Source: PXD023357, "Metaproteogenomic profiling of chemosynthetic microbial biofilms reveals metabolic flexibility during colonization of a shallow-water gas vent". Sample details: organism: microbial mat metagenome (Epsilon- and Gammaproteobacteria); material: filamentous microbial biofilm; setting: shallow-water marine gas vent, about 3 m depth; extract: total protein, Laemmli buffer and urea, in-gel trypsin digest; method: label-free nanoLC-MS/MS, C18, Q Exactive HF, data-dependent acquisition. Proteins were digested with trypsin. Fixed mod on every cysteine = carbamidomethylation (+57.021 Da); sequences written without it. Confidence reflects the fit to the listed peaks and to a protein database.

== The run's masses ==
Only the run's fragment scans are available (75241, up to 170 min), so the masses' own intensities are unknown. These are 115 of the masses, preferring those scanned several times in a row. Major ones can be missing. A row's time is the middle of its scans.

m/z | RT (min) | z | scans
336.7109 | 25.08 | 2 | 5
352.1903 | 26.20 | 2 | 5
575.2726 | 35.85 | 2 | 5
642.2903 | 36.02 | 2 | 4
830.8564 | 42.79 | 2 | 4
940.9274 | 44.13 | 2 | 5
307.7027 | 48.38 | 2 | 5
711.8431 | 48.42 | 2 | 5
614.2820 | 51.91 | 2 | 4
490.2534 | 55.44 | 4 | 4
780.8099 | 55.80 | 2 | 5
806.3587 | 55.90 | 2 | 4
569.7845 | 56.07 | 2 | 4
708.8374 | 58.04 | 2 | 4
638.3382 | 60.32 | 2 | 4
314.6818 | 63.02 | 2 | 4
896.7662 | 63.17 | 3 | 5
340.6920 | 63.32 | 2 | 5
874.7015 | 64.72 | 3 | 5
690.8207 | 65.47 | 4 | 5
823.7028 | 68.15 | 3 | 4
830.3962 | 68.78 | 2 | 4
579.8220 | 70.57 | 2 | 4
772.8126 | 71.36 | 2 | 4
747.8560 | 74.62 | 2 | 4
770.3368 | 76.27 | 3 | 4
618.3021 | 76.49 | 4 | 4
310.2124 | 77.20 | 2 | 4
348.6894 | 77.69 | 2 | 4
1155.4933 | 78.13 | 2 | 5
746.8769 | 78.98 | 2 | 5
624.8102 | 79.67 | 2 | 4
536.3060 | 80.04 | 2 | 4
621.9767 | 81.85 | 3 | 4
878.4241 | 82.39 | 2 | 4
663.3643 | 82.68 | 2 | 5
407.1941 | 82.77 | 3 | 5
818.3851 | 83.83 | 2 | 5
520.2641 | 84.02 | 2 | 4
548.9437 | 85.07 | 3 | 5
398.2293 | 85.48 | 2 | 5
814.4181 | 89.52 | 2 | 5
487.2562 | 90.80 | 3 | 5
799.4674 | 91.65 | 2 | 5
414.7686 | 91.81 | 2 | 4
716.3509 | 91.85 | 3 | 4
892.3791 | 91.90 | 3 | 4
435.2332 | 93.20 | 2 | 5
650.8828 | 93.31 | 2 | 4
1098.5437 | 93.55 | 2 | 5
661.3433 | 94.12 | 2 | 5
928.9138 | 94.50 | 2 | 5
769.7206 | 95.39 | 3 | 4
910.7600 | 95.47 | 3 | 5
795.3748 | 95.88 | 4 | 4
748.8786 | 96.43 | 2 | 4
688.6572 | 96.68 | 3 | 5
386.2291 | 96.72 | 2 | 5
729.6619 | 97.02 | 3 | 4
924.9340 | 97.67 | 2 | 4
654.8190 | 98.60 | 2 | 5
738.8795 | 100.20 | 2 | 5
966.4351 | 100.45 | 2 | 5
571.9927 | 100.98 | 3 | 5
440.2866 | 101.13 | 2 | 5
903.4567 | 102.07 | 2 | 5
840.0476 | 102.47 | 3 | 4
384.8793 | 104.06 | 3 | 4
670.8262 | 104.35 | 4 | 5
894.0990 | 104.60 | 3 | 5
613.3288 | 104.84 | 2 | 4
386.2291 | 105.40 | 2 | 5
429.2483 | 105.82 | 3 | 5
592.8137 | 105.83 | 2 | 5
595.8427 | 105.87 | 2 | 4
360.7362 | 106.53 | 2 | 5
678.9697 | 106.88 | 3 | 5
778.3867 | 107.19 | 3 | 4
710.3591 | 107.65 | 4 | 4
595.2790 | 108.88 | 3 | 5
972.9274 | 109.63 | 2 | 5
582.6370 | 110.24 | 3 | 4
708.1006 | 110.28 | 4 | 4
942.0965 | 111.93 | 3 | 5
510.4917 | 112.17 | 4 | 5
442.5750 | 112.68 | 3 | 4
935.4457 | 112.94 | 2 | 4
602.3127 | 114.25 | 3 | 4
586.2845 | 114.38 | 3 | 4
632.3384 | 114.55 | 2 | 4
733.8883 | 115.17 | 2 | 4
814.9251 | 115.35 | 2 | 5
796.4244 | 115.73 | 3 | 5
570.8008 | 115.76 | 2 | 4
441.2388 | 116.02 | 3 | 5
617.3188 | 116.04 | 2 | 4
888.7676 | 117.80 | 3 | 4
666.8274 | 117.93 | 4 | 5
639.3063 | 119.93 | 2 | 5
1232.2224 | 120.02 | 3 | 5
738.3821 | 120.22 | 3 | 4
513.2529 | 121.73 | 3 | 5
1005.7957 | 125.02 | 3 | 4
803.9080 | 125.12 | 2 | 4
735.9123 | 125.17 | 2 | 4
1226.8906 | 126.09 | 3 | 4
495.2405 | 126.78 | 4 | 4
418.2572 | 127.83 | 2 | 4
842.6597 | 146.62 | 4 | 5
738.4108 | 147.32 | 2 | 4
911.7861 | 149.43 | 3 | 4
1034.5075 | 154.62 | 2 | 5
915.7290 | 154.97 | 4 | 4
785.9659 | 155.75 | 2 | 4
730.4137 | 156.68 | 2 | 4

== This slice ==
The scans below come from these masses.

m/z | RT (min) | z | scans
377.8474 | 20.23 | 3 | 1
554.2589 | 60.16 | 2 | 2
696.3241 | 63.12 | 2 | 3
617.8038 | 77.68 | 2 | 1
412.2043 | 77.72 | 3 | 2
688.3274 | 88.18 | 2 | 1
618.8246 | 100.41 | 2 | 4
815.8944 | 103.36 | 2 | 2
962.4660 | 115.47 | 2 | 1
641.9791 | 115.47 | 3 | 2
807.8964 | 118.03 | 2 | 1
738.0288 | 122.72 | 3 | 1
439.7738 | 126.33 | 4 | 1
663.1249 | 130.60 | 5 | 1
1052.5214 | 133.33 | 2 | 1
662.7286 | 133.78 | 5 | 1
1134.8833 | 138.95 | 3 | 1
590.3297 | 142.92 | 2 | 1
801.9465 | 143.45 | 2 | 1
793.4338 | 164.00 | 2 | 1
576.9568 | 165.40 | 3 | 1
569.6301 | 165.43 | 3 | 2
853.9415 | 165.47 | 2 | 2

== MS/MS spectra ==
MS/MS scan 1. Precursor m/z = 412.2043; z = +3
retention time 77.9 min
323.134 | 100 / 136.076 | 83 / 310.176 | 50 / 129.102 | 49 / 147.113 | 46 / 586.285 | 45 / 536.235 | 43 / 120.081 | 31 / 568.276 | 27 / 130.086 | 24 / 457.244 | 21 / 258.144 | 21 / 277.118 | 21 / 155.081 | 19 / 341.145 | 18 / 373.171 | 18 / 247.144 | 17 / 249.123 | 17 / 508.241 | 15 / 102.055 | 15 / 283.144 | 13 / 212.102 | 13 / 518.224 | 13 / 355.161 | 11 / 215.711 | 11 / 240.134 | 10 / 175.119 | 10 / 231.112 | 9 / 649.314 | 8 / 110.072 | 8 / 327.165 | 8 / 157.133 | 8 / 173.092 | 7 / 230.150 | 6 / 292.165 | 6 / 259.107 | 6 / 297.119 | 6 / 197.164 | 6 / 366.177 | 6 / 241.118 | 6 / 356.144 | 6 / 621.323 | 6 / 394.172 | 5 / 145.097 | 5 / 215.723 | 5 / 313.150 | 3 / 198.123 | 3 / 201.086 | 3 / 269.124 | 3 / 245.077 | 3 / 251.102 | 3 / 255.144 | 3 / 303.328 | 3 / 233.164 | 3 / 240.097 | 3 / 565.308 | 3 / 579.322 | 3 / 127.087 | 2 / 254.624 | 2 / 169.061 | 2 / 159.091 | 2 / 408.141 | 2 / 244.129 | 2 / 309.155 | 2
ID: KEDYLEFYK, 0.99
Labelled peaks: 102.055 is immonium E; 120.081 is immonium F; 129.102 is y1-H2O+; 130.086 is y1-NH3+; 136.076 is immonium Y; 147.113 is y1+; 230.150 is a2+; 240.134 is b2-H2O+; 241.118 is b2-NH3+; 245.077 is internal ED; 249.123 is internal EF-CO; 258.144 is b2+; 259.107 is internal EF-H2O; 277.118 is internal EF; 292.165 is y2-H2O+; 310.176 is y2+; 355.161 is b3-H2O+; 356.144 is b3-NH3+; 373.171 is b3+; 408.141 is internal EDY; 457.244 is y3+; 508.241 is a4+; 518.224 is b4-H2O+; 536.235 is b4+; 568.276 is y4-H2O+; 586.285 is y4+; 621.323 is a5+; 649.314 is b5+

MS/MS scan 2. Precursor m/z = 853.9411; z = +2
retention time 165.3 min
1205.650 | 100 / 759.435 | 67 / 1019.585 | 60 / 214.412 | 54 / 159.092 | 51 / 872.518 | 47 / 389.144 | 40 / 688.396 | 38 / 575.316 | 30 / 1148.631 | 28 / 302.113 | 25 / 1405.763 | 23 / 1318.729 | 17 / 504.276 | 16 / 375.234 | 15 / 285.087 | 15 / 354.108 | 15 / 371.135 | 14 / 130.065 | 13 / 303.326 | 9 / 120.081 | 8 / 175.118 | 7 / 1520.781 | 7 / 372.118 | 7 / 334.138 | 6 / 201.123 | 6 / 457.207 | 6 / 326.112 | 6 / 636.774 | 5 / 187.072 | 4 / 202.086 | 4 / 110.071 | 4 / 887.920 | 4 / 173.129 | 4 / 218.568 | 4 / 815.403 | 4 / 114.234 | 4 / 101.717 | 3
ID: WDSLGEFLALAESLR, 0.99
Labelled peaks: 120.081 is immonium F; 159.092 is immonium W; 173.129 is internal SL-CO; 175.118 is y1+; 187.072 is internal GE; 201.123 is internal SL; 302.113 is b2+; 334.138 is internal GEF; 371.135 is b3-H2O+; 375.234 is y3+; 389.144 is b3+; 504.276 is y4+; 575.316 is y5+; 688.396 is y6+; 759.435 is y7+; 872.518 is y8+; 1019.585 is y9+; 1148.631 is y10+; 1205.650 is y11+; 1318.729 is y12+; 1405.763 is y13+; 1520.781 is y14+

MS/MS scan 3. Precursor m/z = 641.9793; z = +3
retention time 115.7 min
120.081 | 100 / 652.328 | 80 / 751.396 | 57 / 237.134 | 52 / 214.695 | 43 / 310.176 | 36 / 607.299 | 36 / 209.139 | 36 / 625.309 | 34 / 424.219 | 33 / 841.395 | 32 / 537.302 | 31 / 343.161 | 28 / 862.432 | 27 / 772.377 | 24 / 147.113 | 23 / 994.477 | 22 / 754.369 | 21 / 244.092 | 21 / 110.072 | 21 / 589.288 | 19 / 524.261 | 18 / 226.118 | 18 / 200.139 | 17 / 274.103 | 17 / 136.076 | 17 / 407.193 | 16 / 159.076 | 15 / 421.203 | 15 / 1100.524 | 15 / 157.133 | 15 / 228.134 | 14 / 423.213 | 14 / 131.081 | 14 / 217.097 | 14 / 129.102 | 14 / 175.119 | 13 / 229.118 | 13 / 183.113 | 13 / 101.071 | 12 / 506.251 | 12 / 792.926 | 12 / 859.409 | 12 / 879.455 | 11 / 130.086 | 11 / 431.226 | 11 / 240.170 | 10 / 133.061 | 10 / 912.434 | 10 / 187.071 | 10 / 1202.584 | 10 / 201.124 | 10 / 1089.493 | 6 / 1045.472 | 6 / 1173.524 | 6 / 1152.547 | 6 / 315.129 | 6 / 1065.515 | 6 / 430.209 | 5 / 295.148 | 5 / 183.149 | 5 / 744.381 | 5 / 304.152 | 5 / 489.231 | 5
ID: HVWTTFSADQVDLNYK, 0.99
Labelled peaks: 101.071 is immonium Q; 110.072 is immonium H; 120.081 is immonium F; 129.102 is y1-H2O+; 130.086 is y1-NH3+; 131.081 is internal SA-CO; 136.076 is immonium Y; 147.113 is y1+; 159.076 is internal SA; 187.071 is internal AD; 200.139 is internal QV-CO; 201.124 is internal DL-CO; 209.139 is a2+; 228.134 is internal QV; 229.118 is internal DL; 237.134 is b2+; 244.092 is internal DQ; 274.103 is internal SAD; 304.152 is b5-H2O++; 310.176 is y2+; 315.129 is internal ADQ; 343.161 is internal DQV; 407.193 is y3-NH3+; 421.203 is b7-H2O++; 423.213 is b3+; 424.219 is y3+; 430.209 is b7++; 431.226 is y7-H2O++; 489.231 is y8-NH3++; 506.251 is b4-H2O+; 524.261 is b4+; 537.302 is y4+; 607.299 is b5-H2O+; 625.309 is b5+; 652.328 is y5+; 744.381 is a6+; 751.396 is y6+; 754.369 is b6-H2O+; 772.377 is b6+; 841.395 is b7-H2O+; 859.409 is b7+; 862.432 is y7-NH3+; 879.455 is y7+; 912.434 is b8-H2O+; 994.477 is y8+; 1045.472 is b9+; 1065.515 is y9+; 1152.547 is y10+; 1173.524 is b10+

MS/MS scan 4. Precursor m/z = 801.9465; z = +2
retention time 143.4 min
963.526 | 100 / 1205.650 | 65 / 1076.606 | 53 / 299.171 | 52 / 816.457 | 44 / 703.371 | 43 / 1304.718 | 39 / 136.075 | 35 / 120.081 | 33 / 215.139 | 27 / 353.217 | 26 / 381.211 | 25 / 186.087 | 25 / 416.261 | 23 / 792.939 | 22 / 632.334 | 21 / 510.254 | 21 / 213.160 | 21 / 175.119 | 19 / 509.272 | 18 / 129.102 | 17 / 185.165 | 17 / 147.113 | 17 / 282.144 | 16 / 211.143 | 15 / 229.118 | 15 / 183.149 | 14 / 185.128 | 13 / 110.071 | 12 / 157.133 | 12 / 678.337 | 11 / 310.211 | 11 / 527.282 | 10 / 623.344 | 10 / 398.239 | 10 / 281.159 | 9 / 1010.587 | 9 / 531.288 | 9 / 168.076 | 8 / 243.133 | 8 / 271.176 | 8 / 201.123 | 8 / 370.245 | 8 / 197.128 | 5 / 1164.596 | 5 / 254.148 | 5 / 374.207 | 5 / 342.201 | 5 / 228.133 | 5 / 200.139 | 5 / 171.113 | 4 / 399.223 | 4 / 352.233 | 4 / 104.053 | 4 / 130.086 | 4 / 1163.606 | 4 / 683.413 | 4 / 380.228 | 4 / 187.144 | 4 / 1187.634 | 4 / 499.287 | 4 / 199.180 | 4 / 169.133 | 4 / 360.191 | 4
ID: QGLVEIFIATDVAAR, 0.99
Labelled peaks: 120.081 is immonium F; 157.133 is internal IA-CO; 168.076 is b2-H2O+; 171.113 is internal GL; 175.119 is y1+; 185.128 is internal IA; 185.165 is internal LV-CO; 186.087 is b2+; 201.123 is internal VE-CO; 213.160 is internal LV; 215.139 is internal EI-CO; 229.118 is internal VE; 243.133 is internal EI; 271.176 is a3+; 281.159 is b3-H2O+; 282.144 is b3-NH3+; 299.171 is b3+; 342.201 is internal LVE; 370.245 is a4+; 380.228 is b4-H2O+; 381.211 is b4-NH3+; 398.239 is b4+; 399.223 is internal GLVE; 416.261 is y4+; 499.287 is a5+; 509.272 is b5-H2O+; 510.254 is b5-NH3+; 527.282 is b5+; 531.288 is y5+; 623.344 is b6-NH3+; 632.334 is y6+; 703.371 is y7+; 792.939 is p-H2O++; 816.457 is y8+; 963.526 is y9+; 1076.606 is y10+; 1187.634 is b11+; 1205.650 is y11+; 1304.718 is y12+

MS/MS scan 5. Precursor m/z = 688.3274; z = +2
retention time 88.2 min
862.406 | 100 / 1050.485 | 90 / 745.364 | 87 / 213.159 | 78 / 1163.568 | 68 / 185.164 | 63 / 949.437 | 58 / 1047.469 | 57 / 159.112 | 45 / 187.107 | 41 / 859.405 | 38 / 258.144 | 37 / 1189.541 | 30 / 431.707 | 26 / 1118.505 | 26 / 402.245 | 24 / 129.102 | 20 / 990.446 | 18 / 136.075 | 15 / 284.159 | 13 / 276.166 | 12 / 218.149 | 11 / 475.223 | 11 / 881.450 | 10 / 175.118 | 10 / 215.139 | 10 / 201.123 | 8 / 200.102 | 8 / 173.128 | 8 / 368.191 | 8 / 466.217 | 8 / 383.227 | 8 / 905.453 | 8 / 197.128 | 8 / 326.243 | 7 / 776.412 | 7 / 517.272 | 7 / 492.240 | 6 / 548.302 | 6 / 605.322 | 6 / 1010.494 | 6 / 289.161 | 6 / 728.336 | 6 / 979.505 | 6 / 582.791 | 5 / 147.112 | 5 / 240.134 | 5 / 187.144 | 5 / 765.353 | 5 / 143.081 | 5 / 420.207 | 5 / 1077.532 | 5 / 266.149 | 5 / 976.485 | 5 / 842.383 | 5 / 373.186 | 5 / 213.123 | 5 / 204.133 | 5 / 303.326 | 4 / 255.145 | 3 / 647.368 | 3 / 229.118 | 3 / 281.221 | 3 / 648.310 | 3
ID: SVAAGMNPMDLNR, 0.99
Labelled peaks: 159.112 is a2+; 175.118 is y1+; 187.107 is b2+; 200.102 is internal AAG; 240.134 is b3-H2O+; 258.144 is b3+; 289.161 is y2+; 368.191 is b5-H2O+; 373.186 is y6++; 402.245 is y3+; 517.272 is y4+; 648.310 is y5+; 728.336 is b8+; 745.364 is y6+; 842.383 is y7-NH3+; 859.405 is y7+; 990.446 is y8+; 1047.469 is y9+; 1118.505 is y10+; 1189.541 is y11+

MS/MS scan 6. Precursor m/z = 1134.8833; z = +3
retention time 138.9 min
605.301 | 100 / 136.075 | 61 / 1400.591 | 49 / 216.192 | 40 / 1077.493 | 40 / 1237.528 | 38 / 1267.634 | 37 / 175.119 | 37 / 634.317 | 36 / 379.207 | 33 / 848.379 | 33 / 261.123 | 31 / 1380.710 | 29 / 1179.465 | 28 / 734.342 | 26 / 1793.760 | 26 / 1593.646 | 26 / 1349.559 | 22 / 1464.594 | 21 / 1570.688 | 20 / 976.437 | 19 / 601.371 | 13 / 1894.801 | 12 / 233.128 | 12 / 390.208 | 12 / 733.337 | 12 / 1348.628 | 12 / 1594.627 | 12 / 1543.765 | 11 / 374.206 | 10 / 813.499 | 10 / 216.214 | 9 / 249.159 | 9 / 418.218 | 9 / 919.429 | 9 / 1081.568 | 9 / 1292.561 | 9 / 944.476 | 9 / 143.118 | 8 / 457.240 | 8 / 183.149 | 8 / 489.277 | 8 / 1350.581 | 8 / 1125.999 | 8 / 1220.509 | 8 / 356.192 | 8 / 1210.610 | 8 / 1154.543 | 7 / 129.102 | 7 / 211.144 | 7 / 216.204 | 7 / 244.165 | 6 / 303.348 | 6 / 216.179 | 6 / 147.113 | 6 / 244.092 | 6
ID: IYPHLNTELEGLYLSSGIYCTQNEPEGFR selected as M+2, 0.99
Labelled peaks: 136.075 is immonium Y; 175.119 is y1+; 233.128 is internal YP-CO; 244.092 is internal NE; 249.159 is a2+; 261.123 is internal YP; 356.192 is b3-H2O+; 374.206 is b3+; 379.207 is y3+; 605.301 is y5+; 634.317 is b11++; 734.342 is y6+; 848.379 is y7+; 944.476 is b17++; 976.437 is y8+; 1077.493 is y9+; 1081.568 is b9+; 1210.610 is b10+; 1220.509 is y10-NH3+; 1237.528 is y10+; 1267.634 is b11+; 1380.710 is b12+; 1400.591 is y11+; 1543.765 is b13+; 1570.688 is y13+

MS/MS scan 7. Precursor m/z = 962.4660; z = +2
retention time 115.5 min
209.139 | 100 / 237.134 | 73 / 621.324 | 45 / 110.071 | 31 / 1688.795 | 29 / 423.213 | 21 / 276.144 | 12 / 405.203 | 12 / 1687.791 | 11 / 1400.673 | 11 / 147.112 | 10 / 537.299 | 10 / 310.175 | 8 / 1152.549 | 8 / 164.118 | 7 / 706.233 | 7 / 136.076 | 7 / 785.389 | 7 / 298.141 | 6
The same neutral mass as scan 3, at another charge and at about the same time. The peaks in common include scan 3's b2+, b3+, y1+, y2+, y4+ and y10+.
ID: HVWTTFSADQVDLNYK, 0.90
Labelled peaks: 110.071 is immonium H; 136.076 is immonium Y; 147.112 is y1+; 209.139 is a2+; 237.134 is b2+; 310.175 is y2+; 405.203 is b3-H2O+; 423.213 is b3+; 537.299 is y4+; 1152.549 is y10+; 1400.673 is y12+; 1687.791 is y14+

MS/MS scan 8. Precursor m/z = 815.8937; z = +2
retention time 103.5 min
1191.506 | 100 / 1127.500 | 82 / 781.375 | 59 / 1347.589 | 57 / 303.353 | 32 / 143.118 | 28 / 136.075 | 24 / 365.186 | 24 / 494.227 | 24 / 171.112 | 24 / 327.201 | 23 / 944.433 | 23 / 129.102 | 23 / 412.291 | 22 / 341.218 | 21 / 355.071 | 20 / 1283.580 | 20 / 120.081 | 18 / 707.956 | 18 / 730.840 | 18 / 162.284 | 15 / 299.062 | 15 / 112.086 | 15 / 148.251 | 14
ID: GIIGVSCYSSIEM[Oxidation]AK, 0.99
Labelled peaks: 129.102 is y1-H2O+; 136.075 is immonium Y; 143.118 is a2+; 171.112 is b2+; 341.218 is b4+; 365.186 is y3+; 494.227 is y4+; 730.840 is y13++; 781.375 is y7+; 944.433 is y8+; 1127.500 is y10-CH4SO+; 1191.506 is y10+; 1347.589 is y12+

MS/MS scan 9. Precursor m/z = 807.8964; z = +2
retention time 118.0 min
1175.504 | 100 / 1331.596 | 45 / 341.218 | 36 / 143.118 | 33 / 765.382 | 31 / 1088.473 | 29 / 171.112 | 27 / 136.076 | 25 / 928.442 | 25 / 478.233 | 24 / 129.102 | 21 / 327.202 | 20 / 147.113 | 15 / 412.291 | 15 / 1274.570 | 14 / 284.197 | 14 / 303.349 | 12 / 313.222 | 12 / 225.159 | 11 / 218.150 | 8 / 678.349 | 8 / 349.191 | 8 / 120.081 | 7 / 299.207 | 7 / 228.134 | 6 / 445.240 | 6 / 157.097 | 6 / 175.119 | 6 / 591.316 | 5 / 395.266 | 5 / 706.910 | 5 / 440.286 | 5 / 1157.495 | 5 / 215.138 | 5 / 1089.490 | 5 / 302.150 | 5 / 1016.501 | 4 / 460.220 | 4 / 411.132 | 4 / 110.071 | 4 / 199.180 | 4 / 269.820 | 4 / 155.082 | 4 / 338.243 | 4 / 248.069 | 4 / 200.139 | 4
Compared with scan 8, this peptide measures about 15.99 Da lighter. Recurring here: that scan's b2+ and b4+. Moved by the same mass: that scan's y3+ to 349.191, y4+ to 478.233, y7+ to 765.382, y8+ to 928.442, y10+ to 1175.504.
ID: GIIGVSCYSSIEMAK, 0.99
Labelled peaks: 129.102 is y1-H2O+; 136.076 is immonium Y; 143.118 is a2+; 147.113 is y1+; 157.097 is internal GV; 171.112 is b2+; 200.139 is y2-H2O+; 218.150 is y2+; 248.069 is internal SC; 284.197 is b3+; 313.222 is a4+; 341.218 is b4+; 349.191 is y3+; 411.132 is internal SCY; 412.291 is a5+; 440.286 is b5+; 460.220 is y4-H2O+; 478.233 is y4+; 591.316 is y5+; 678.349 is y6+; 765.382 is y7+; 928.442 is y8+; 1088.473 is y9+; 1157.495 is y10-H2O+; 1175.504 is y10+; 1274.570 is y11+; 1331.596 is y12+

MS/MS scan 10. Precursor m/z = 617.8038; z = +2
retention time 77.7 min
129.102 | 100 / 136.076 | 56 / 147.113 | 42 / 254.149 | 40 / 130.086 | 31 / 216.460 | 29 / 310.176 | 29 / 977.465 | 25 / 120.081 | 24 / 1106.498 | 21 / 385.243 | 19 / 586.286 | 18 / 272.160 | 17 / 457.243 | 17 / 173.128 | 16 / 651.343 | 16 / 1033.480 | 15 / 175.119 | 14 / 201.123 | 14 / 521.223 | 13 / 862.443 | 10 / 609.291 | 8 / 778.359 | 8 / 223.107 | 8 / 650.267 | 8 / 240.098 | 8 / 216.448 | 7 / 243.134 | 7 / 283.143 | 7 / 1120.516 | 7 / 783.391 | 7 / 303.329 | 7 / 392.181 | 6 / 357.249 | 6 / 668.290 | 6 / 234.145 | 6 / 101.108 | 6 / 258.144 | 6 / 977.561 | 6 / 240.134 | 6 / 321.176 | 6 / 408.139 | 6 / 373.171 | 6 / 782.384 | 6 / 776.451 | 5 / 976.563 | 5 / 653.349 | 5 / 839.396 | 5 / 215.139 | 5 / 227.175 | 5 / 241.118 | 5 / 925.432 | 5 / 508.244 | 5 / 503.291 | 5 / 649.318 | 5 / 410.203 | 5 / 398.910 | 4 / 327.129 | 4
Same neutral mass as scan 1, in a different charge state and at about the same time. Shared peaks include scan 1's b2+, b3+, b5+, y1+, y2+, y3+ and y4+.
ID: KEDYLEFYK, 0.99
Labelled peaks: 101.108 is a1+; 120.081 is immonium F; 129.102 is y1-H2O+; 130.086 is y1-NH3+; 136.076 is immonium Y; 147.113 is y1+; 215.139 is internal LE-CO; 240.134 is b2-H2O+; 241.118 is b2-NH3+; 243.134 is internal LE; 258.144 is b2+; 310.176 is y2+; 373.171 is b3+; 392.181 is internal DYL; 408.139 is internal EDY; 457.243 is y3+; 521.223 is internal EDYL; 586.286 is y4+; 609.291 is p-NH3++; 649.318 is b5+; 778.359 is b6+; 862.443 is y6+; 925.432 is b7+; 977.465 is y7+; 1106.498 is y8+

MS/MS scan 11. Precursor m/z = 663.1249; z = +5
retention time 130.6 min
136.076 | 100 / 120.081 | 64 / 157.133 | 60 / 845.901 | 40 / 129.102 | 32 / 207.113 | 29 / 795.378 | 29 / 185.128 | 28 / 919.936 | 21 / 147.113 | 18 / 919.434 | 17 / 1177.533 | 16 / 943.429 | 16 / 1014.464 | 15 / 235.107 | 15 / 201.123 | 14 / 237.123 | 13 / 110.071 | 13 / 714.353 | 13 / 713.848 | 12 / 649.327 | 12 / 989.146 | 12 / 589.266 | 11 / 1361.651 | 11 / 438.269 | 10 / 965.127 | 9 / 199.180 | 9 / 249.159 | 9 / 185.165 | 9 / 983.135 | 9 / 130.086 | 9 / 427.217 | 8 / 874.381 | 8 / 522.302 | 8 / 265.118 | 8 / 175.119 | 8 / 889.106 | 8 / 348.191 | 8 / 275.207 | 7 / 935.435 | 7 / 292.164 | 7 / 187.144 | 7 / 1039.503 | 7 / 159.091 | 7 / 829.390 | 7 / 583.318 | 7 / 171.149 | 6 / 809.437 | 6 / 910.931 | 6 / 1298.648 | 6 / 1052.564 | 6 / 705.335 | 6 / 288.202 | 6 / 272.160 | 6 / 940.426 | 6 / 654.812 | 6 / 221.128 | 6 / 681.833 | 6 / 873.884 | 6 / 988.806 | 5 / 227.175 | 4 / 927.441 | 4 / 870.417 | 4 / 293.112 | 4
ID: ALFANDM[Oxidation]RPTLDIFTYENMDKEIEYKK, 0.99
Labelled peaks: 120.081 is immonium F; 129.102 is y1-H2O+; 130.086 is y1-NH3+; 136.076 is immonium Y; 147.113 is y1+; 157.133 is a2+; 185.128 is b2+; 237.123 is internal TY-CO; 265.118 is internal TY; 275.207 is y2+; 292.164 is internal YK; 293.112 is internal YE; 427.217 is internal PTLD; 438.269 is y3+; 649.327 is y10++; 705.335 is y11-NH3++; 713.848 is y11++; 714.353 is y11++ isotope; 795.378 is y12++; 809.437 is y6+; 845.901 is y13++; 910.931 is y14-NH3++; 919.434 is y14++; 919.936 is y14++ isotope; 935.435 is b8+; 1052.564 is y8+; 1361.651 is b12+

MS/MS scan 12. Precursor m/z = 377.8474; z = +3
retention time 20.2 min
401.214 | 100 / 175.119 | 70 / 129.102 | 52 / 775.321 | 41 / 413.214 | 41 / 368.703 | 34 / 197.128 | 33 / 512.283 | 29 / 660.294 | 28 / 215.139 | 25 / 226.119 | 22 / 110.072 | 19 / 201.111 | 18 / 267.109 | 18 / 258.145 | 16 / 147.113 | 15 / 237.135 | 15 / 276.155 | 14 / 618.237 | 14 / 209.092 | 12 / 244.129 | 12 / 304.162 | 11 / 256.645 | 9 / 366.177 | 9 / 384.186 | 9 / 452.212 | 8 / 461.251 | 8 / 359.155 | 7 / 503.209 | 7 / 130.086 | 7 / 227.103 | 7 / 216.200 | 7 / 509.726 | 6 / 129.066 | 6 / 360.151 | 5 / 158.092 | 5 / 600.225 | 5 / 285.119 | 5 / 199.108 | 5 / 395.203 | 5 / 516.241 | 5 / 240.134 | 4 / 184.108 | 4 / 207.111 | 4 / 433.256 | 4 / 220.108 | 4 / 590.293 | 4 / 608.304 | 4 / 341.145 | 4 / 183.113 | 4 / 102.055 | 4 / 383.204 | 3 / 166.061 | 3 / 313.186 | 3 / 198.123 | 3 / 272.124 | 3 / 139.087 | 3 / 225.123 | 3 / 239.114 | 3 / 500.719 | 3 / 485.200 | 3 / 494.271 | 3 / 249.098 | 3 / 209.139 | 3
ID: none found

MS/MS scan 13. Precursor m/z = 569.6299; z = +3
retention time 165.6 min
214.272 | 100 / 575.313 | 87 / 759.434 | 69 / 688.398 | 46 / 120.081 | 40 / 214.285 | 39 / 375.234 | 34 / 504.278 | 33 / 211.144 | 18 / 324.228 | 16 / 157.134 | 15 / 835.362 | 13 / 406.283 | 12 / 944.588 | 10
Same neutral mass as scan 2, at another charge and at about the same time. The peaks in common include scan 2's y3+, y4+, y5+, y6+ and y7+.
ID: WDSLGEFLALAESLR, 0.90
Labelled peaks: 120.081 is immonium F; 375.234 is y3+; 504.278 is y4+; 575.313 is y5+; 688.398 is y6+; 759.434 is y7+; 835.362 is b7+

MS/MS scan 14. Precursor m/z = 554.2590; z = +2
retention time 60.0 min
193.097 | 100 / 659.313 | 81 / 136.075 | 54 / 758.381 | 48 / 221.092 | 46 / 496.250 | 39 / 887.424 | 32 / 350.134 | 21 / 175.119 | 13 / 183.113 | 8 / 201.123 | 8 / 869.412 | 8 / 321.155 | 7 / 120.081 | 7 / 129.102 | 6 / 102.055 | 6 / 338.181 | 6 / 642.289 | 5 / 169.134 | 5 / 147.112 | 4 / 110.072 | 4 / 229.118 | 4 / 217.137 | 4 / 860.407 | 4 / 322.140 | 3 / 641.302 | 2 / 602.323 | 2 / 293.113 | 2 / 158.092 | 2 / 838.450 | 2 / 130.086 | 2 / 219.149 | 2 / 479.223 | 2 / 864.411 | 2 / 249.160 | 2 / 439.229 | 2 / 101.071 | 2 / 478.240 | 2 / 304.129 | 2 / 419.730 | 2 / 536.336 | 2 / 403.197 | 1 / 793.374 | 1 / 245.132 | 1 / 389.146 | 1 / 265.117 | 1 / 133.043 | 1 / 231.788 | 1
ID: GYEVYGTYR, 0.99
Labelled peaks: 102.055 is immonium E; 136.075 is immonium Y; 158.092 is y1-NH3+; 175.119 is y1+; 193.097 is a2+; 201.123 is internal EV-CO; 221.092 is b2+; 229.118 is internal EV; 265.117 is internal TY; 293.113 is internal YE; 321.155 is y2-NH3+; 322.140 is a3+; 338.181 is y2+; 350.134 is b3+; 439.229 is y3+; 478.240 is y4-H2O+; 479.223 is y4-NH3+; 496.250 is y4+; 641.302 is y5-H2O+; 642.289 is y5-NH3+; 659.313 is y5+; 758.381 is y6+; 869.412 is y7-H2O+; 887.424 is y7+

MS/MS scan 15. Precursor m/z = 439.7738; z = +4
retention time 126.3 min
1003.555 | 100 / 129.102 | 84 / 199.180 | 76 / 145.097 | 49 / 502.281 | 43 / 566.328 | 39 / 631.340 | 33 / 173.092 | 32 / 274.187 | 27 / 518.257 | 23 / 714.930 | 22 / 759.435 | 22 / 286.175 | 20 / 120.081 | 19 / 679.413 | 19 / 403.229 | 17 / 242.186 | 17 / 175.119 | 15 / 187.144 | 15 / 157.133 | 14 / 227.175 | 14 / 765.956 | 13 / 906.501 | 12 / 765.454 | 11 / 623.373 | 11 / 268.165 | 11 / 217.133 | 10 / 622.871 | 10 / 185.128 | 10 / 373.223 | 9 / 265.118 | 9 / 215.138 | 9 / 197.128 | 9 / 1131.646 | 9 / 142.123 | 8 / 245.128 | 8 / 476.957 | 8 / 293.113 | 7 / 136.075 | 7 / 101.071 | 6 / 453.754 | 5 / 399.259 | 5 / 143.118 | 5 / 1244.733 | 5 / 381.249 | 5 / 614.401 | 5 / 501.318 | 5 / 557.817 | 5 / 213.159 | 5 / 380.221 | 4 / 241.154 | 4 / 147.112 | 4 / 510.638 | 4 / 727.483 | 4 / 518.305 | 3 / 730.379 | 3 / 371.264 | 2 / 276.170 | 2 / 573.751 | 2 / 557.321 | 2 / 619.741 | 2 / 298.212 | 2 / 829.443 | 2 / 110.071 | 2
ID: unidentified

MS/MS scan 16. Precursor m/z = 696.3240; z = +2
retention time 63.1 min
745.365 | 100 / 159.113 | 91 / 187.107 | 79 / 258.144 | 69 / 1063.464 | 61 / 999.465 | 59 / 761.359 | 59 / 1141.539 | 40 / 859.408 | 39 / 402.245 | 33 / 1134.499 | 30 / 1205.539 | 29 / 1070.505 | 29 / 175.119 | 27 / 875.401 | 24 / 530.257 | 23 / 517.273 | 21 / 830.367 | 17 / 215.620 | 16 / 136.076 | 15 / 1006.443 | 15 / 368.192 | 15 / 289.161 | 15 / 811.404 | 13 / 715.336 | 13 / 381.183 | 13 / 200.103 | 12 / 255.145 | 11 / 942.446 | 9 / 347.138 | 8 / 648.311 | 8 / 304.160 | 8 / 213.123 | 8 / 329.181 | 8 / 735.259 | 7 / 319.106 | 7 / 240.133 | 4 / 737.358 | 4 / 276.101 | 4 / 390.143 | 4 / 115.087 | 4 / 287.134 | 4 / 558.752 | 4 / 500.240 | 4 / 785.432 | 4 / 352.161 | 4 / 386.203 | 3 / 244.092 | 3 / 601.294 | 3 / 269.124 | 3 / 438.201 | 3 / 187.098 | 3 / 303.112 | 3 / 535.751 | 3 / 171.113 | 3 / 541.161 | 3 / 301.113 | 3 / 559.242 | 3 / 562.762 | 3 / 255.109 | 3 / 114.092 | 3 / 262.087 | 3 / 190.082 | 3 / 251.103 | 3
Relative to scan 5, the neutral mass is about 15.99 Da heavier. Recurring here: that scan's b3+, y1+, y2+, y3+, y4+, y5+, y6+ and y7+. Shifted by that mass: that scan's y8+ to 1006.443, y9+ to 1063.464, y10+ to 1134.499, y11+ to 1205.539.
ID: SVAAGM[Oxidation]NPMDLNR, 0.85; or SVAAGMNPM[Oxidation]DLNR, 0.10
The doubt is over which residue is modified.
Labelled peaks under the best match: 159.113 is a2+; 171.113 is internal VA; 175.119 is y1+; 187.107 is b2+; 200.103 is internal AAG; 240.133 is b3-H2O+; 258.144 is b3+; 262.087 is internal M[Oxidation]N; 276.101 is internal AGM[Oxidation]; 289.161 is y2+; 319.106 is internal GM[Oxidation]N; 329.181 is b4+; 347.138 is internal AAGM[Oxidation]; 368.192 is b5-H2O+; 386.203 is b5+; 390.143 is internal AGM[Oxidation]N; 402.245 is y3+; 517.273 is y4+; 558.752 is y10-H2O++; 559.242 is y10-NH3++; 648.311 is y5+; 745.365 is y6+; 859.408 is y7+; 942.446 is y8-CH4SO+; 999.465 is y9-CH4SO+; 1006.443 is y8+; 1063.464 is y9+; 1070.505 is y10-CH4SO+; 1134.499 is y10+; 1141.539 is y11-CH4SO+; 1205.539 is y11+

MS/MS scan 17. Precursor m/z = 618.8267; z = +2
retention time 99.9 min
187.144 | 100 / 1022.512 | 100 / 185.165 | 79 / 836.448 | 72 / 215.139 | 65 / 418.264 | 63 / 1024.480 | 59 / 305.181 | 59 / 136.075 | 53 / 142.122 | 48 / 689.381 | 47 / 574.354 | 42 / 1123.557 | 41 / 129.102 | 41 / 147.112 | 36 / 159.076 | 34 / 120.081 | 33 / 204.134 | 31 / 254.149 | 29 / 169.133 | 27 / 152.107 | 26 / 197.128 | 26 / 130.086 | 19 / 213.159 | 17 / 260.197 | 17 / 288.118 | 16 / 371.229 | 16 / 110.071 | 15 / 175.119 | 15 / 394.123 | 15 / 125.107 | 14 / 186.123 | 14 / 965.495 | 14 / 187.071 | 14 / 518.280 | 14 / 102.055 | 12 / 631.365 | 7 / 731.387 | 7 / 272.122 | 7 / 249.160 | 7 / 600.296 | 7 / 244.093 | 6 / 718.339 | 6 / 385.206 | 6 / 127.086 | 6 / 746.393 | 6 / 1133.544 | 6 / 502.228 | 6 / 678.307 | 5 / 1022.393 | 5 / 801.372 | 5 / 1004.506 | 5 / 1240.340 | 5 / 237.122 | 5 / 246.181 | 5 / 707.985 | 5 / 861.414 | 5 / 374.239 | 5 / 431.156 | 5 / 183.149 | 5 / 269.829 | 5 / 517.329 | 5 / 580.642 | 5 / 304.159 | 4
ID: LTGEFDGVLTGK, 0.99
Labelled peaks: 102.055 is immonium E; 120.081 is immonium F; 129.102 is y1-H2O+; 130.086 is y1-NH3+; 147.112 is y1+; 159.076 is internal TG; 185.165 is internal VL-CO; 186.123 is y2-H2O+; 187.071 is internal GE; 187.144 is a2+; 197.128 is b2-H2O+; 204.134 is y2+; 213.159 is internal VL; 215.139 is b2+; 254.149 is b3-H2O+; 272.122 is internal DGV; 288.118 is internal TGE; 305.181 is y3+; 371.229 is internal GVLT; 385.206 is internal DGVL; 418.264 is y4+; 517.329 is y5+; 574.354 is y6+; 689.381 is y7+; 801.372 is b8-H2O+; 836.448 is y8+; 965.495 is y9+; 1004.506 is y10-H2O+; 1022.512 is y10+; 1123.557 is y11+

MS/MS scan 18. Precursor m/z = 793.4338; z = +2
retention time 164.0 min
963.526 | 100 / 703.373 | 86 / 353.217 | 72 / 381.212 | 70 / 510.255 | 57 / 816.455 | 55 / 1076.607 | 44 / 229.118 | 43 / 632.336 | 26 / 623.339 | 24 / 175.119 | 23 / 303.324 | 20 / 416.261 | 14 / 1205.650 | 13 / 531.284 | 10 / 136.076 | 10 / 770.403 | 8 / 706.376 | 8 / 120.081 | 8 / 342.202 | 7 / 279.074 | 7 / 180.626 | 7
Compared with scan 4, the neutral mass is about 17.03 Da lighter. The peaks in common include that scan's y4+, y5+, y6+, y7+, y8+, y9+, y10+ and y11+. Moved by the same mass: scan 4's b4+ to 381.212, b5+ to 510.255.
ID: [Gln->pyro-Glu]-QGLVEIFIATDVAAR, 0.99
Labelled peaks: 120.081 is immonium F; 175.119 is y1+; 229.118 is internal VE; 342.202 is internal LVE; 353.217 is a4+; 381.212 is b4+; 416.261 is y4+; 510.255 is b5+; 531.284 is y5+; 623.339 is b6+; 632.336 is y6+; 703.373 is y7+; 770.403 is b7+; 816.455 is y8+; 963.526 is y9+; 1076.607 is y10+; 1205.650 is y11+

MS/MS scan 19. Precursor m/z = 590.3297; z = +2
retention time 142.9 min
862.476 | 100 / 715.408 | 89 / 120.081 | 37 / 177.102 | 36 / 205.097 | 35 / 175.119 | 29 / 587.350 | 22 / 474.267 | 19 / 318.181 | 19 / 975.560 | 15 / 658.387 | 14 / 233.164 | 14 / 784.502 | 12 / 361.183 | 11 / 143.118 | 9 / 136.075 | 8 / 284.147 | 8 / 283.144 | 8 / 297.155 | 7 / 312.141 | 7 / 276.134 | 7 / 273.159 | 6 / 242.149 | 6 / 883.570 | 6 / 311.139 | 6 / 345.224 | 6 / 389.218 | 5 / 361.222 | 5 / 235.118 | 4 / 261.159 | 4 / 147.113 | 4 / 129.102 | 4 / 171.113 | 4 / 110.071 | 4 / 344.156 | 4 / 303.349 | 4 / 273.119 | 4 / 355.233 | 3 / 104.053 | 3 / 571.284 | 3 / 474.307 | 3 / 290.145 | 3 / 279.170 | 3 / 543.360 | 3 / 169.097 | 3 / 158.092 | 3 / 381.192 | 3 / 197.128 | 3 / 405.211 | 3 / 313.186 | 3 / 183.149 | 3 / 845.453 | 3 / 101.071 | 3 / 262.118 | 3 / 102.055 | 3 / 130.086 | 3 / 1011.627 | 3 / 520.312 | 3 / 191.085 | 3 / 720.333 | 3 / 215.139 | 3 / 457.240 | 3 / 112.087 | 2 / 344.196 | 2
ID: GFIFGAILADR, 0.99
Labelled peaks: 112.087 is immonium R-NH3; 120.081 is immonium F; 158.092 is y1-NH3+; 175.119 is y1+; 177.102 is a2+; 205.097 is b2+; 233.164 is internal FI-CO; 242.149 is internal GAI; 261.159 is internal FI; 273.119 is y2-NH3+; 276.134 is internal FGA; 290.145 is y2+; 318.181 is b3+; 344.156 is y3-NH3+; 355.233 is internal GAIL; 361.183 is y3+; 389.218 is internal IFGA; 457.240 is y4-NH3+; 474.267 is y4+; 587.350 is y5+; 658.387 is y6+; 715.408 is y7+; 845.453 is y8-NH3+; 862.476 is y8+; 975.560 is y9+

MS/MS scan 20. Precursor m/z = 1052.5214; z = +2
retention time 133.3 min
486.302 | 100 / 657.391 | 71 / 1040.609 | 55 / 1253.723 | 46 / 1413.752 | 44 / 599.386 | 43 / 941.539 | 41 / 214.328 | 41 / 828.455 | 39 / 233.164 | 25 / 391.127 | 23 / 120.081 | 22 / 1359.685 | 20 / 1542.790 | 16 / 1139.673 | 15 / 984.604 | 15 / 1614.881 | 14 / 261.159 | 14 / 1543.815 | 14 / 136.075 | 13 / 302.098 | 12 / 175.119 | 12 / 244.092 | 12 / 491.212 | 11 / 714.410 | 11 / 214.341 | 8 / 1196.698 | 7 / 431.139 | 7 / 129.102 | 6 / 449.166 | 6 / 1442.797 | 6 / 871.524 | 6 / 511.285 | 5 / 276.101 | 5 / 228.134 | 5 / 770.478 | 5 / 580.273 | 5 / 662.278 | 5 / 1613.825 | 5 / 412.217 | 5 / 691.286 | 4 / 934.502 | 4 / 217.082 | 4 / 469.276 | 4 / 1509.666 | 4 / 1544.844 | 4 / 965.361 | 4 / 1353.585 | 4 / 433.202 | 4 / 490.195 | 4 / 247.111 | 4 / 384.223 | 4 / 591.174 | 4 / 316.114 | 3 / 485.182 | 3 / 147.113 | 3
ID: FIDDAECGGVVINDIPTLR, 0.99
Labelled peaks: 120.081 is immonium F; 175.119 is y1+; 228.134 is internal IN; 233.164 is a2+; 261.159 is b2+; 302.098 is internal DDA; 316.114 is internal DAE; 431.139 is internal DDAE; 469.276 is y4-NH3+; 486.302 is y4+; 491.212 is b4+; 599.386 is y5+; 691.286 is b6+; 714.410 is y6+; 828.455 is y7+; 941.539 is y8+; 965.361 is b9+; 1040.609 is y9+; 1139.673 is y10+; 1196.698 is y11+; 1253.723 is y12+; 1413.752 is y13+; 1542.790 is y14+; 1613.825 is y15+

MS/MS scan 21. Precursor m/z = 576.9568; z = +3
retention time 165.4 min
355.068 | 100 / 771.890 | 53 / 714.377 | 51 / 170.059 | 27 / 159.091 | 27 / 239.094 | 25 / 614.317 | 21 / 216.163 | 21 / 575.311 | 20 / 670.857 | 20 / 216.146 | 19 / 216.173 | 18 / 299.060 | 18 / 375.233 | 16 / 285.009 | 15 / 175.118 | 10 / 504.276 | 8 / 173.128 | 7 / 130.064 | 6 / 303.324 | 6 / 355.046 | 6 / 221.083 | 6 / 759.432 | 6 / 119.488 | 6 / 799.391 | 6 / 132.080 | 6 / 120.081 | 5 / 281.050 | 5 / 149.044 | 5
Compared with scan 13, the neutral mass is about 21.98 Da heavier. Shared peaks include scan 13's y3+, y4+, y5+ and y7+.
ID: WDSLGEFLALAESLR with a sodium ion in place of a proton (+21.982 Da) (unlocalised), 0.90
Labelled peaks: 120.081 is immonium F; 159.091 is immonium W; 175.118 is y1+; 375.233 is y3+; 504.276 is y4+; 575.311 is y5+; 614.317 is y11++; 670.857 is y12++; 714.377 is y13++; 759.432 is y7+; 771.890 is y14++

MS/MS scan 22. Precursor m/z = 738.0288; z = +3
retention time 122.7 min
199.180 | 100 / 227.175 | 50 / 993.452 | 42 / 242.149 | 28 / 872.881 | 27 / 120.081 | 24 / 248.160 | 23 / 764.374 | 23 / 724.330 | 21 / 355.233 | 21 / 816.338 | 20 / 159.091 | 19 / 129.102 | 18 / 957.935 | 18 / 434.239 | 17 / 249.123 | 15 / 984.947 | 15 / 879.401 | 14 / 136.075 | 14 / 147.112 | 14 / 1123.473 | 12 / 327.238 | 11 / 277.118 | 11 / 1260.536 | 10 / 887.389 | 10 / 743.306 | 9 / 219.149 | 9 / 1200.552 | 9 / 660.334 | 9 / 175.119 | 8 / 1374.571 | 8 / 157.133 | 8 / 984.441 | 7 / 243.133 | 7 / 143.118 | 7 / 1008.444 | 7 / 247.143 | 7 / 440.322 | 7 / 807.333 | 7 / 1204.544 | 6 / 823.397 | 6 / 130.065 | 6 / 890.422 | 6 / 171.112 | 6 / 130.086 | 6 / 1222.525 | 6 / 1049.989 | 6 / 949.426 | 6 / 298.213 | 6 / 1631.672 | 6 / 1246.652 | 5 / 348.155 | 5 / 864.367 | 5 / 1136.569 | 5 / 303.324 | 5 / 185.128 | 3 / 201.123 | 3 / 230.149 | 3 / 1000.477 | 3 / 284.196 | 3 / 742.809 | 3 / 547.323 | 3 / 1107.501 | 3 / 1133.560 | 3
ID: LVAAIIEQNHDES[Formyl]GCIWTK, 0.90
Labelled peaks: 129.102 is y1-H2O+; 130.086 is y1-NH3+; 147.112 is y1+; 159.091 is immonium W; 230.149 is y2-H2O+; 242.149 is internal VAA; 248.160 is y2+; 284.196 is b3+; 298.213 is internal AII; 327.238 is a4+; 355.233 is b4+; 434.239 is y3+; 547.323 is y4+; 742.809 is y12-H2O++; 743.306 is y12-NH3++; 764.374 is y6+; 807.333 is y13-H2O++; 816.338 is y13++; 864.367 is y14-NH3++; 872.881 is y14++; 879.401 is y7+; 1008.444 is y8+; 1049.989 is y18++; 1123.473 is y9+; 1260.536 is y10+; 1374.571 is y11+; 1631.672 is y13+

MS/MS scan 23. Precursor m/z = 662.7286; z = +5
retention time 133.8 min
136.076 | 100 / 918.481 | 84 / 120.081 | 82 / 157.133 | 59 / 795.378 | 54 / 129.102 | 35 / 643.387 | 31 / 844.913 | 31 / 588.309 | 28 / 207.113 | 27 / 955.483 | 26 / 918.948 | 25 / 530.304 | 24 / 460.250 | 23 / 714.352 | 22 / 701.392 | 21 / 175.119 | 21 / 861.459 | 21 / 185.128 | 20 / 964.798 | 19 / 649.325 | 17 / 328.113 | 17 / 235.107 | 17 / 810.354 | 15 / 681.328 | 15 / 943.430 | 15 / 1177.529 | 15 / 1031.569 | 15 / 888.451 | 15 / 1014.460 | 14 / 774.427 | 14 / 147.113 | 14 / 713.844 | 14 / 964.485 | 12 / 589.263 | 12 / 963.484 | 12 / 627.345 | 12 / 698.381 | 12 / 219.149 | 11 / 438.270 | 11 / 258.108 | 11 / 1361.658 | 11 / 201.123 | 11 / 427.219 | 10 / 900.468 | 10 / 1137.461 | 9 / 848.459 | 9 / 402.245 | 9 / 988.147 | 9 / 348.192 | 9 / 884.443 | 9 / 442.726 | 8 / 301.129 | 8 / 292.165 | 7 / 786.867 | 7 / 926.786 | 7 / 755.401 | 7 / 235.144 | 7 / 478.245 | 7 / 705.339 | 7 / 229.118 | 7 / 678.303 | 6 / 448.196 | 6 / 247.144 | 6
ID: unassigned

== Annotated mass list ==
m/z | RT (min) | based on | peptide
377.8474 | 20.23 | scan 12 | unknown
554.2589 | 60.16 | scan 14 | GYEVYGTYR
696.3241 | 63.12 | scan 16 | SVAAGM[Oxidation]NPMDLNR (site uncertain)
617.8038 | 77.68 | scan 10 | KEDYLEFYK
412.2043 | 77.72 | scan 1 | KEDYLEFYK
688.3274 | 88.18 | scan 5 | SVAAGMNPMDLNR
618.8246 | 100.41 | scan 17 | LTGEFDGVLTGK
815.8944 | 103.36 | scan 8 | GIIGVSCYSSIEM[Oxidation]AK
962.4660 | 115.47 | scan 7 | HVWTTFSADQVDLNYK
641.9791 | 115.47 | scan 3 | HVWTTFSADQVDLNYK
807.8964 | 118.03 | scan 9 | GIIGVSCYSSIEMAK
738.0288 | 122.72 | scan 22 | LVAAIIEQNHDES[Formyl]GCIWTK
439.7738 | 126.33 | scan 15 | unknown
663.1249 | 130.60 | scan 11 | ALFANDM[Oxidation]RPTLDIFTYENMDKEIEYKK
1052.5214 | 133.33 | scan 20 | FIDDAECGGVVINDIPTLR
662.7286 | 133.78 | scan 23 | unknown
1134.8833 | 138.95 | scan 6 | IYPHLNTELEGLYLSSGIYCTQNEPEGFR selected as M+2
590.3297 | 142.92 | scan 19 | GFIFGAILADR
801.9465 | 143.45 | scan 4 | QGLVEIFIATDVAAR
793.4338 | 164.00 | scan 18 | [Gln->pyro-Glu]-QGLVEIFIATDVAAR
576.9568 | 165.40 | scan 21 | WDSLGEFLALAESLR and a sodium ion in place of a proton (+21.982 Da), position not fixed by the fragments
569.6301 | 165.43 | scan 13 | WDSLGEFLALAESLR
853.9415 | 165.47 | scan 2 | WDSLGEFLALAESLR